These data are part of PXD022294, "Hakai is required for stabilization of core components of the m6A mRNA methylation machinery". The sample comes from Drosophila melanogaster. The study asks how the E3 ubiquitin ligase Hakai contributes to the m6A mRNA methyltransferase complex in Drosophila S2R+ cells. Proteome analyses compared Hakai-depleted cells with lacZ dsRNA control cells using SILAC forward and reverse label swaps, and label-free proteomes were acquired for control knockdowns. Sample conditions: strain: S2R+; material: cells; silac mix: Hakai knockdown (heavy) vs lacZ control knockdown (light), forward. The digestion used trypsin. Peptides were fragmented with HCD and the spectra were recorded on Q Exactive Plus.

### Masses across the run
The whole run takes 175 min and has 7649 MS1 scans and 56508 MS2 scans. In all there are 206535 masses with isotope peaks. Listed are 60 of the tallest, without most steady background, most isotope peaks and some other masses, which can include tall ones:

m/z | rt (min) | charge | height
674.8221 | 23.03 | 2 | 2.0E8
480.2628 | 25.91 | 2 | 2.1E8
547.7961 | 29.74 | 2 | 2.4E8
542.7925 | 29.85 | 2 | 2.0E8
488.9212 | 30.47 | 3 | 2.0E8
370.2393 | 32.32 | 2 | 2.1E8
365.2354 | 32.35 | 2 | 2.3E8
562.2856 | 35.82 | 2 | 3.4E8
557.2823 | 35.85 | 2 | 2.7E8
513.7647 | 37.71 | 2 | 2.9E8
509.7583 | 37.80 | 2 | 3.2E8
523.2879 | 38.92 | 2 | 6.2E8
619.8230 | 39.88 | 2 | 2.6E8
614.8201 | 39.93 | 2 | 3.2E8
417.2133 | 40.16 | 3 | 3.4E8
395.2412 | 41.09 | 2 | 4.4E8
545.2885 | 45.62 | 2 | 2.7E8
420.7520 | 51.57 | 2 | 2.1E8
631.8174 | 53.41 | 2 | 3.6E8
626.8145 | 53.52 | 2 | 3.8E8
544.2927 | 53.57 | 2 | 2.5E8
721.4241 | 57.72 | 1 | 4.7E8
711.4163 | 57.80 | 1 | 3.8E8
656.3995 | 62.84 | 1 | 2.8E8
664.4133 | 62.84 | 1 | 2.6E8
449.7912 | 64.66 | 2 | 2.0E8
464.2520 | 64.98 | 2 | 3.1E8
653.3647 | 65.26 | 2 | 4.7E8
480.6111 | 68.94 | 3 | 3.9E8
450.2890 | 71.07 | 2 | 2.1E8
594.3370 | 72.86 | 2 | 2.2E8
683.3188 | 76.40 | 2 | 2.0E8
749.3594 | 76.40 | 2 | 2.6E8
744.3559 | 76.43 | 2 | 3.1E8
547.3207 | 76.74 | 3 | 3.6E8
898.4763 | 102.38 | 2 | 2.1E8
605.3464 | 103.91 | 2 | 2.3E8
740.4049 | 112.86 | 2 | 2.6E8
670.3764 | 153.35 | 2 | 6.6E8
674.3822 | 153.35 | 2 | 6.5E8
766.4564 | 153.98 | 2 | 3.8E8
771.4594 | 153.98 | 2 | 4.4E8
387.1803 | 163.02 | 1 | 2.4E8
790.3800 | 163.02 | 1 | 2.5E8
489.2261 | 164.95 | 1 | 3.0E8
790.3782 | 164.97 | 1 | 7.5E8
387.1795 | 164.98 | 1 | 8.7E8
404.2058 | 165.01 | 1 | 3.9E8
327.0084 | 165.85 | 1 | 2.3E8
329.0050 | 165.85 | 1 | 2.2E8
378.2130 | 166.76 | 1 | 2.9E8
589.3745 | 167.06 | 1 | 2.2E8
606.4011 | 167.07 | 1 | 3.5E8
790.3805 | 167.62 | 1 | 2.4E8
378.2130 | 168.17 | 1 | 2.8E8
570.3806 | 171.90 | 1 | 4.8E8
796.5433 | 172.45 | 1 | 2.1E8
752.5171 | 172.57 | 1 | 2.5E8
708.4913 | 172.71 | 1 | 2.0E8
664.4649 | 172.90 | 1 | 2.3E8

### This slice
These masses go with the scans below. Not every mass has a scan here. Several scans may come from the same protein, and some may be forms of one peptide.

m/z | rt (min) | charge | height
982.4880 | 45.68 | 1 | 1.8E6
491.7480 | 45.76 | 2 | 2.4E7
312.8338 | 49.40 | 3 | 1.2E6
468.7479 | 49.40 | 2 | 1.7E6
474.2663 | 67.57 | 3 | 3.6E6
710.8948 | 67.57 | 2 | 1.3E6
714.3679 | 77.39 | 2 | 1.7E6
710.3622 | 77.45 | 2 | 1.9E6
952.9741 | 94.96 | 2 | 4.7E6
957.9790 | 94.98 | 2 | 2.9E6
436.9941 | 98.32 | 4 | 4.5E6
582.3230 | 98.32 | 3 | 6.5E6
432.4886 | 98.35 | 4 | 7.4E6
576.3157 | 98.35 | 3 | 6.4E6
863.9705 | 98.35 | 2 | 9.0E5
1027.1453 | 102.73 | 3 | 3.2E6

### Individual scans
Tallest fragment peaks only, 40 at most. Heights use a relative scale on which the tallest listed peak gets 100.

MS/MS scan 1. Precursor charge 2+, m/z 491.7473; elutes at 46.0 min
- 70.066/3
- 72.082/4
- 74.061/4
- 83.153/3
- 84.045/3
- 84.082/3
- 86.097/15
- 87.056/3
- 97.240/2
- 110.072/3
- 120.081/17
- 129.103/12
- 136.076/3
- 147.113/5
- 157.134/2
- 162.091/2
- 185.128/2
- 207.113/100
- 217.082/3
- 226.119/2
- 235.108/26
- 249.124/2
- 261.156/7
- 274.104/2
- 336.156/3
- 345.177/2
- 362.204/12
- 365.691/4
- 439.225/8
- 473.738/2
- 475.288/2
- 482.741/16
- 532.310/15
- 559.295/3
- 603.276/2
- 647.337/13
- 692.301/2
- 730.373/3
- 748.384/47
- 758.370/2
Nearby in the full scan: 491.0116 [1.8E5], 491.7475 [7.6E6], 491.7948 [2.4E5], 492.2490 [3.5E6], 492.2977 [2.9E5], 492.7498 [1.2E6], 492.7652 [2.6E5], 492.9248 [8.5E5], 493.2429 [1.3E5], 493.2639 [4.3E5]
Assignments:
m/z 147.113: y1
m/z 261.156: y2
m/z 362.204: y3
m/z 475.288: y4
m/z 532.310: y5
m/z 647.337: y6
m/z 748.384: y7
m/z 235.108: b2
m/z 336.156: b3
m/z 129.103: y1-H2O
m/z 345.177: y3-NH3
m/z 730.373: y7-H2O
m/z 365.691: y7-H2O^2
m/z 439.225: y8-H2O^2
m/z 603.276: b6-H2O
m/z 207.113: a2
m/z 482.741: precursor-H2O^2
m/z 217.082: int. TD
m/z 249.124: int. FT
m/z 274.104: int. TDG
m/z 74.061: immonium T
m/z 84.082: immonium K-NH3
m/z 86.097: immonium L/I
m/z 87.056: immonium N
m/z 120.081: immonium F
Proposed sequence: SFTDGITNK
Chance of being right: 99%
From: Ethanolamine kinase (eas, P54352)

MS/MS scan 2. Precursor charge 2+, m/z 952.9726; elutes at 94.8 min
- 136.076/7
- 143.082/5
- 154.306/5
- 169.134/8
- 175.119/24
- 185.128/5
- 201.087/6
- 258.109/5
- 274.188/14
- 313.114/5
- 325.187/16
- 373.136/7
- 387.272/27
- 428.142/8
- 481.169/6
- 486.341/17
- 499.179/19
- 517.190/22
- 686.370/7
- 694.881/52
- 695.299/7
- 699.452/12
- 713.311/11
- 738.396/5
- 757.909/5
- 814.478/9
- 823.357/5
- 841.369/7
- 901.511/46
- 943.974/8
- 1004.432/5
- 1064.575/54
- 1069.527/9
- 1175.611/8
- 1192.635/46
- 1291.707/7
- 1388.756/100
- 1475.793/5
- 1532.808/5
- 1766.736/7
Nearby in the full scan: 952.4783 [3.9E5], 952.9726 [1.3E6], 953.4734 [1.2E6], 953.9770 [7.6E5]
Assignments:
m/z 175.119: y1
m/z 274.188: y2
m/z 387.272: y3
m/z 486.341: y4
m/z 699.452: y6
m/z 814.478: y7
m/z 901.511: y8
m/z 1064.575: y9
m/z 1192.635: y10
m/z 1291.707: y11
m/z 1388.756: y12
m/z 694.881: y12^2
m/z 1475.793: y13
m/z 738.396: y13^2
m/z 1532.808: y14
m/z 143.082: b2
m/z 258.109: b3
m/z 373.136: b4
m/z 517.190: b6
m/z 713.311: b8
m/z 841.369: b9
m/z 1004.432: b10
m/z 1175.611: y10-NH3
m/z 686.370: y12-NH3^2
m/z 757.909: y14-H2O^2
m/z 499.179: b6-H2O
m/z 695.299: b8-H2O
m/z 823.357: b9-H2O
m/z 943.974: precursor-H2O^2
m/z 325.187: int. PVQ
m/z 136.076: immonium Y
Proposed sequence: AADDGSPVQYSDNVVLVR
Chance of being right: 99%
From: Ethanolamine kinase (eas, P54352)

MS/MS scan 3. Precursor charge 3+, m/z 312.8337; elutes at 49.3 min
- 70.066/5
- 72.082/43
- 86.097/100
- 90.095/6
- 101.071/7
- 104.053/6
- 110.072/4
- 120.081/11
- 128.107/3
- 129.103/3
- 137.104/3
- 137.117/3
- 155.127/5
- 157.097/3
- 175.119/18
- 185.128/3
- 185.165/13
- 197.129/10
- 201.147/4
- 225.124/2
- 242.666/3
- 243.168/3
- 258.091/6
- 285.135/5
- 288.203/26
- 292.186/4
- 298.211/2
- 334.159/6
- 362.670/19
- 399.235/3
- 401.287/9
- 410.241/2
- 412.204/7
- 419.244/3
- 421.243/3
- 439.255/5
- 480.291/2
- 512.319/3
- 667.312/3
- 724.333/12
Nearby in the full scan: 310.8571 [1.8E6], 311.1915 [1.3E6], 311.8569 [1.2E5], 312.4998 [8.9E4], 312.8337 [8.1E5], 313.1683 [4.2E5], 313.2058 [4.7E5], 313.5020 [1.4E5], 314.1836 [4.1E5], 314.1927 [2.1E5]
Assignments:
m/z 155.127: y1
m/z 292.186: y2
m/z 439.255: y3
m/z 667.312: y4
m/z 334.159: y4^2
m/z 724.333: y5
m/z 362.670: y5^2
m/z 412.204: y6^2
m/z 137.117: y1-H2O
m/z 421.243: y3-H2O
m/z 185.165: a2
m/z 129.103: int. VG-CO
m/z 157.097: int. VG
m/z 285.135: int. FH
m/z 72.082: immonium V
m/z 86.097: immonium L/I
m/z 110.072: immonium H
m/z 120.081: immonium F
Proposed sequence: LVGC[Nethylmaleimide]FHK[Label:13C(6)15N(2)]
Chance of being right: 99%
From: Ethanolamine kinase (eas, P54352)

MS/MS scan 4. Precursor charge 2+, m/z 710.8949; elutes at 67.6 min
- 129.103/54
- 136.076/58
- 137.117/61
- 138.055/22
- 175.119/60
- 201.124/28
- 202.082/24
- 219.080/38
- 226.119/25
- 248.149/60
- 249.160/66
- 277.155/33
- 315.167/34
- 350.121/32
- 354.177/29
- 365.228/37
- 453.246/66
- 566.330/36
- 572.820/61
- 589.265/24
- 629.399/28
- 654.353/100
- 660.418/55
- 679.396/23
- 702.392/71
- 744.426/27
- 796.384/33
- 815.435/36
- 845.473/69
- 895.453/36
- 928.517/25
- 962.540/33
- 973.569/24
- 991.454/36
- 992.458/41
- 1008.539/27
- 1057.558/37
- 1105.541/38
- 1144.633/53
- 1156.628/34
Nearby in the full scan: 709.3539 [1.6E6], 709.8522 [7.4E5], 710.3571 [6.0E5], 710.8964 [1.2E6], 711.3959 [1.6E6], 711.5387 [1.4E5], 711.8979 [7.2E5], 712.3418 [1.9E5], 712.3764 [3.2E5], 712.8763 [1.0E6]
Assignments:
m/z 175.119: y1
m/z 629.399: y5
m/z 744.426: y6
m/z 845.473: y7
m/z 973.569: y8
m/z 1144.633: y10
m/z 572.820: y10^2
m/z 654.353: y11^2
m/z 277.155: b2
m/z 566.330: b10^2
m/z 249.160: a2
m/z 136.076: immonium Y
Proposed sequence: IYGNKTDLLIDR
Chance of being right: 99%
From: Ethanolamine kinase (eas, P54352)

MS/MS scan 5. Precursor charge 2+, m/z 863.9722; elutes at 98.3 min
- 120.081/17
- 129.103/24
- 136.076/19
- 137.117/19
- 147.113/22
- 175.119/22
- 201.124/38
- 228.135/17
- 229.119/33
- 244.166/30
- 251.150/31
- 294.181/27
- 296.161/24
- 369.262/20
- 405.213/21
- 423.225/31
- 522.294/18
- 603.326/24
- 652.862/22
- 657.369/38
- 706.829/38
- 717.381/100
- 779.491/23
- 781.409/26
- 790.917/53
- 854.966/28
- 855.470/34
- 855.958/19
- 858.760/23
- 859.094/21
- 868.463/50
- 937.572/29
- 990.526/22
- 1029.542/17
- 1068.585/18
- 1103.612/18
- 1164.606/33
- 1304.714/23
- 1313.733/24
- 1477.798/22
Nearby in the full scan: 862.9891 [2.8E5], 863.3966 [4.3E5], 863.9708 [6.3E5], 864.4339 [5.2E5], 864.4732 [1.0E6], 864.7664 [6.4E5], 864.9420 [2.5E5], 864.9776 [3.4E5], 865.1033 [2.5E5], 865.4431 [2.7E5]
Assignments:
m/z 147.113: y1
m/z 294.181: y2
m/z 423.225: y3
m/z 522.294: y4
m/z 369.262: b3
m/z 868.463: b7
m/z 1068.585: b9
m/z 603.326: b10^2
m/z 1304.714: b11
m/z 652.862: b11^2
m/z 717.381: b12^2
m/z 790.917: b13^2
m/z 129.103: y1-H2O
m/z 405.213: y3-H2O
m/z 854.966: precursor-H2O^2
m/z 201.124: int. LS
m/z 229.119: int. DL
m/z 120.081: immonium F
m/z 855.470: precursor-H2O^2 M+1
Proposed sequence: VIRPTWDLSHVEFK
Chance of being right: 99%
From: Ethanolamine kinase (eas, P54352)

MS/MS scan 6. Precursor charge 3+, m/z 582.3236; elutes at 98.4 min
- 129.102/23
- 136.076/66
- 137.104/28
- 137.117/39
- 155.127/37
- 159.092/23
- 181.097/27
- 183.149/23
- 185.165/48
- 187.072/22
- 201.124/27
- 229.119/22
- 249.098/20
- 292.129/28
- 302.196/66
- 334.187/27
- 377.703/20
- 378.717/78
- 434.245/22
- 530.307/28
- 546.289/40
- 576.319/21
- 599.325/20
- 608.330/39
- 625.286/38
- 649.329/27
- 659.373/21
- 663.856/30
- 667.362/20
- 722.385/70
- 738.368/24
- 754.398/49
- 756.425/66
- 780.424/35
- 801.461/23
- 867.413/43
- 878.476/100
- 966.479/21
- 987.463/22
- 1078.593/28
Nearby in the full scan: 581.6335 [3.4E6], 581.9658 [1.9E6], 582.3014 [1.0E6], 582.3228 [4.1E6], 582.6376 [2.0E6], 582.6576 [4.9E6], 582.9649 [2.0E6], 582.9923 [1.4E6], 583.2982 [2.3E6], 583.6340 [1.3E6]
Assignments:
m/z 155.127: y1
m/z 302.196: y2
m/z 530.307: y4
m/z 667.362: y5
m/z 334.187: y5^2
m/z 754.398: y6
m/z 377.703: y6^2
m/z 434.245: y7^2
m/z 878.476: b7
m/z 1078.593: b9
m/z 608.330: b10^2
m/z 722.385: b12^2
m/z 137.117: y1-H2O
m/z 599.325: b10-H2O^2
m/z 185.165: a2
m/z 576.319: precursor-H2O^3
m/z 201.124: int. LS
m/z 229.119: int. DL
m/z 159.092: immonium W
Proposed sequence: VIR[Label:13C(6)15N(4)]PTWDLSHVEFK[Label:13C(6)15N(2)]
Chance of being right: 90%
From: Ethanolamine kinase (eas, P54352)

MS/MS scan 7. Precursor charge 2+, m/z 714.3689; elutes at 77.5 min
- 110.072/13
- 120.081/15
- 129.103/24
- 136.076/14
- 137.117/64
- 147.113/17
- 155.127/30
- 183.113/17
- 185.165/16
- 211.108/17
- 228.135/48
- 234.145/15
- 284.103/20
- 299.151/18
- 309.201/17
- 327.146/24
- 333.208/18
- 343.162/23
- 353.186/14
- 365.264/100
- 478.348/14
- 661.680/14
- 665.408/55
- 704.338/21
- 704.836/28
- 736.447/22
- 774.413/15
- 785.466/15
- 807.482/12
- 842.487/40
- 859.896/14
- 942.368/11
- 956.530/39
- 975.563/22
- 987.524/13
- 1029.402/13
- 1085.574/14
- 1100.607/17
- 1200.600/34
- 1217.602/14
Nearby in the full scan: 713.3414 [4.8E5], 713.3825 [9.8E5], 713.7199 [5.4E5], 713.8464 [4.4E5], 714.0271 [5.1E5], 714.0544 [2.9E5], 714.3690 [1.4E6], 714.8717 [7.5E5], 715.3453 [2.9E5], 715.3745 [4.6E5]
Assignments:
m/z 155.127: y1
m/z 365.264: y3
m/z 478.348: y4
m/z 785.466: y7
m/z 842.487: y8
m/z 956.530: y9
m/z 1085.574: y10
m/z 1200.600: y11
m/z 228.135: b2
m/z 343.162: b3
m/z 137.117: y1-H2O
m/z 211.108: b2-NH3
m/z 136.076: immonium Y
Proposed sequence: LNDENGGSYLPIK[Label:13C(6)15N(2)]
Chance of being right: 99%
From: Ethanolamine kinase (eas, P54352)

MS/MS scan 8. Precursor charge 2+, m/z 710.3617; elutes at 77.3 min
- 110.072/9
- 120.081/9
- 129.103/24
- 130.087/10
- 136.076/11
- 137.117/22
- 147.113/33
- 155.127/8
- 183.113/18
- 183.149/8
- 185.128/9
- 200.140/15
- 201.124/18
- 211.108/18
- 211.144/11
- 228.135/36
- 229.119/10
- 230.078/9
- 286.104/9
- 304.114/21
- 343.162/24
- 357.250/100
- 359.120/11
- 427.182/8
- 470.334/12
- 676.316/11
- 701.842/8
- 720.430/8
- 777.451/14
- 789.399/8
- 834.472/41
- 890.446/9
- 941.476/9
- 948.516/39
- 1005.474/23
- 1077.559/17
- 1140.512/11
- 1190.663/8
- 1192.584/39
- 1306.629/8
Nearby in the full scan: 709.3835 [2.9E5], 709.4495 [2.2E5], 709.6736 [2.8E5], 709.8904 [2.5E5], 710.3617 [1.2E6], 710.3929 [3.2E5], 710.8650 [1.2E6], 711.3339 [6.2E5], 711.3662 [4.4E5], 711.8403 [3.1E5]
Relative to scan 7, this peptide measures about 8.01 Da lighter. Shared peaks include that scan's b2 and b3. Moved by the same mass: that scan's y1 to 147.113, y3 to 357.250, y4 to 470.334, y7 to 777.451, y8 to 834.472.
Assignments:
m/z 147.113: y1
m/z 357.250: y3
m/z 470.334: y4
m/z 720.430: y6
m/z 777.451: y7
m/z 834.472: y8
m/z 948.516: y9
m/z 1077.559: y10
m/z 1192.584: y11
m/z 1306.629: y12
m/z 228.135: b2
m/z 343.162: b3
m/z 129.103: y1-H2O
m/z 130.087: y1-NH3
m/z 211.108: b2-NH3
m/z 200.140: a2
m/z 701.842: precursor-NH3^2
m/z 183.149: int. LP-CO
m/z 211.144: int. LP
m/z 230.078: int. ND
m/z 359.120: int. NDE
m/z 136.076: immonium Y
Proposed sequence: LNDENGGSYLPIK
Chance of being right: 99%
From: Ethanolamine kinase (eas, P54352)

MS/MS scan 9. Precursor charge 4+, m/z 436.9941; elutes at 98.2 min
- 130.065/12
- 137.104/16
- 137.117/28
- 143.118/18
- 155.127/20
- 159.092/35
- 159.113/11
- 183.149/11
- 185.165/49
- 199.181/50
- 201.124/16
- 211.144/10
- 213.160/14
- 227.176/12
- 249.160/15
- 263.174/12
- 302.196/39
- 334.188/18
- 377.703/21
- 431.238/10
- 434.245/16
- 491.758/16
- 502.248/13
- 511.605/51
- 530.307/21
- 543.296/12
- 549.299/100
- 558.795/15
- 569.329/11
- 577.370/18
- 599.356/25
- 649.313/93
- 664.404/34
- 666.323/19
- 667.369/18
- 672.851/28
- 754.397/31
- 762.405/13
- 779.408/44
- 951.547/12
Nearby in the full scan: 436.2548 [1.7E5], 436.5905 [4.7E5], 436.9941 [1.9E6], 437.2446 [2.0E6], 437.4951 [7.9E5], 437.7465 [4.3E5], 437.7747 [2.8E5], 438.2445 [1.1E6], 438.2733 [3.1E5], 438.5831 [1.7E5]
The same neutral mass as scan 6, at another charge and at about the same time. Shared peaks include that scan's y1, y2, y4, y5, y5^2, y6, y6^2 and y7^2.
Assignments:
m/z 155.127: y1
m/z 302.196: y2
m/z 431.238: y3
m/z 530.307: y4
m/z 667.369: y5
m/z 334.188: y5^2
m/z 754.397: y6
m/z 377.703: y6^2
m/z 434.245: y7^2
m/z 491.758: y8^2
m/z 511.605: y12^3
m/z 549.299: y13^3
m/z 213.160: b2
m/z 577.370: b5
m/z 137.117: y1-H2O
m/z 185.165: a2
m/z 201.124: int. LS
m/z 159.092: immonium W
Proposed sequence: VIR[Label:13C(6)15N(4)]PTWDLSHVEFK[Label:13C(6)15N(2)]
Chance of being right: 99%
From: Ethanolamine kinase (eas, P54352)

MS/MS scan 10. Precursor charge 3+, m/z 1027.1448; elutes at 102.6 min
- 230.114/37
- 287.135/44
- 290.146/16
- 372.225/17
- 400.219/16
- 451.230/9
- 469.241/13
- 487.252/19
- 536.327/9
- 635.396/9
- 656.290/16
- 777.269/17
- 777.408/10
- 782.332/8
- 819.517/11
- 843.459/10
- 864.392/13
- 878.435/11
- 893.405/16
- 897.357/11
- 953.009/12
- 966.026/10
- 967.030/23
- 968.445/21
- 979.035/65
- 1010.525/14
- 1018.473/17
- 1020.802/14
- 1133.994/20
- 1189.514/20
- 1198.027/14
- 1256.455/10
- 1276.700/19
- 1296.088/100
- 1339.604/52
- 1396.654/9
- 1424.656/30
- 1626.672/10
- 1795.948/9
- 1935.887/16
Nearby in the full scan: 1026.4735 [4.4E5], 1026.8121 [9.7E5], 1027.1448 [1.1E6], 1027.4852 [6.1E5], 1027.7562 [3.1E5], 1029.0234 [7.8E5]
Assignments:
m/z 290.146: y2
m/z 782.332: y6
m/z 897.357: y7
m/z 1256.455: y10
m/z 1626.672: y13
m/z 1935.887: y16
m/z 968.445: y16^2
m/z 1133.994: y19^2
m/z 1198.027: y20^2
m/z 1296.088: y22^2
m/z 1339.604: y23^2
m/z 1424.656: y25^2
m/z 230.114: b2
m/z 287.135: b3
m/z 400.219: b4
m/z 487.252: b5
m/z 1189.514: y20-NH3^2
m/z 469.241: b5-H2O
m/z 372.225: a4
m/z 1020.802: precursor-NH3^3
m/z 656.290: int. PVQSED
Proposed sequence: TQGLSPVQSEDPVIIEKEDDDEFTDDR selected as M+2
Chance of being right: 90%
From: Ethanolamine kinase (eas, P54352)

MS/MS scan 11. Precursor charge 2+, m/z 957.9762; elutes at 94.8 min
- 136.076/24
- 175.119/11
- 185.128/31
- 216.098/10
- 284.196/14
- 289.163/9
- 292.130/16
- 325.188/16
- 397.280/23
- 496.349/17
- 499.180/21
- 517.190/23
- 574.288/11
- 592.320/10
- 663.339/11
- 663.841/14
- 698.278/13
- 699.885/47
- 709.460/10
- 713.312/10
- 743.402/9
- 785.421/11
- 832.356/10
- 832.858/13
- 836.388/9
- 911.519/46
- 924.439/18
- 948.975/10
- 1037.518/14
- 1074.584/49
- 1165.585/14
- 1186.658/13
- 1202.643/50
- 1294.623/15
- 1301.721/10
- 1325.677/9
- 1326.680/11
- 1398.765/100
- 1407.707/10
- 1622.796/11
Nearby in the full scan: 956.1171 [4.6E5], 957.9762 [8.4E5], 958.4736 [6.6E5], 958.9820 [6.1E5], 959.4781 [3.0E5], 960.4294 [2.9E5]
Compared with scan 2, this peptide measures about 10.01 Da heavier. Shared peaks include scan 2's b6 and b8. Moved by the same mass: scan 2's y1 to 185.128, y2 to 284.196, y3 to 397.280, y4 to 496.349, y6 to 709.460.
Assignments:
m/z 185.128: y1
m/z 284.196: y2
m/z 397.280: y3
m/z 496.349: y4
m/z 709.460: y6
m/z 911.519: y8
m/z 1074.584: y9
m/z 1202.643: y10
m/z 1301.721: y11
m/z 1398.765: y12
m/z 699.885: y12^2
m/z 743.402: y13^2
m/z 517.190: b6
m/z 713.312: b8
m/z 499.180: b6-H2O
m/z 948.975: precursor-H2O^2
m/z 292.130: int. QY
m/z 325.188: int. PVQ
m/z 136.076: immonium Y
Proposed sequence: AADDGSPVQYSDNVVLVR[Label:13C(6)15N(4)]
Chance of being right: 99%
From: Ethanolamine kinase (eas, P54352)

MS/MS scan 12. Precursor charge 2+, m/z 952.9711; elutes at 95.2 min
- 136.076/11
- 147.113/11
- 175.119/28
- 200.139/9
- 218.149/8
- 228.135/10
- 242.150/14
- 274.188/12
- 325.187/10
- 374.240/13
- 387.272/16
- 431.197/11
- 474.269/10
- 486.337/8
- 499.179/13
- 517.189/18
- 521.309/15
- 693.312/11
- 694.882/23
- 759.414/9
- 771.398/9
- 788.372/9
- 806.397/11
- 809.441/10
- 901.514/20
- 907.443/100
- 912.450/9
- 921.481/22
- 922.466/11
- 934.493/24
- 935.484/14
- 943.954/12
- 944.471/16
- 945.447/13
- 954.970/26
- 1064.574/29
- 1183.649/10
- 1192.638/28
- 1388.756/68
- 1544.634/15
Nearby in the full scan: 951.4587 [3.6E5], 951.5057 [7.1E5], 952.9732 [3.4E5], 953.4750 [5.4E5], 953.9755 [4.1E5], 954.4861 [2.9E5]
Same precursor as scan 2 and at about the same time. Shared peaks include that scan's y2, y3, y4, y8, y9, y10, y12 and y12^2.
Assignments:
m/z 175.119: y1
m/z 274.188: y2
m/z 387.272: y3
m/z 486.337: y4
m/z 901.514: y8
m/z 1064.574: y9
m/z 1192.638: y10
m/z 1388.756: y12
m/z 694.882: y12^2
m/z 517.189: b6
m/z 499.179: b6-H2O
m/z 200.139: int. VQ-CO
m/z 228.135: int. VQ
m/z 325.187: int. PVQ
m/z 136.076: immonium Y
Proposed sequence: AADDGSPVQYSDNVVLVR
Chance of being right: 90%
From: Ethanolamine kinase (eas, P54352)

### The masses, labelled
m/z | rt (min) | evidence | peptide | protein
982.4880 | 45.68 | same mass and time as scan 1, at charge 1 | SFTDGITNK | eas
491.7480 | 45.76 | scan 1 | SFTDGITNK | eas
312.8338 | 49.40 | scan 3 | LVGC[Nethylmaleimide]FHK[Label:13C(6)15N(2)] | eas
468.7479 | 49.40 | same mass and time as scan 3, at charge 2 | LVGC[Nethylmaleimide]FHK[Label:13C(6)15N(2)] | eas
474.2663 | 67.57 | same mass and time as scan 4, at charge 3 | IYGNKTDLLIDR | eas
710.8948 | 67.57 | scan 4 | IYGNKTDLLIDR | eas
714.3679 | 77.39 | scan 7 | LNDENGGSYLPIK[Label:13C(6)15N(2)] | eas
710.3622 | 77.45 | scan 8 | LNDENGGSYLPIK | eas
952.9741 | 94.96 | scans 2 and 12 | AADDGSPVQYSDNVVLVR | eas
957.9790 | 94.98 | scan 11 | AADDGSPVQYSDNVVLVR[Label:13C(6)15N(4)] | eas
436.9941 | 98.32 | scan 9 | VIR[Label:13C(6)15N(4)]PTWDLSHVEFK[Label:13C(6)15N(2)] | eas
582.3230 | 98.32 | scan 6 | VIR[Label:13C(6)15N(4)]PTWDLSHVEFK[Label:13C(6)15N(2)] | eas
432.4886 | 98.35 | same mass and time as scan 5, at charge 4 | VIRPTWDLSHVEFK | eas
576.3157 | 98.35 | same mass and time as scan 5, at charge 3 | VIRPTWDLSHVEFK | eas
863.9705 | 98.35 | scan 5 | VIRPTWDLSHVEFK | eas
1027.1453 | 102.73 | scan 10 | TQGLSPVQSEDPVIIEKEDDDEFTDDR selected as M+2 | eas

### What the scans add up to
- Scans 1, 2, 3, 4, 5, 6, 7, 8, 9, 10, 11 and 12: 7 peptides of Ethanolamine kinase (eas, P54352). These scans cover residues 116-129, 153-168 and 173-242 of its 518 residues.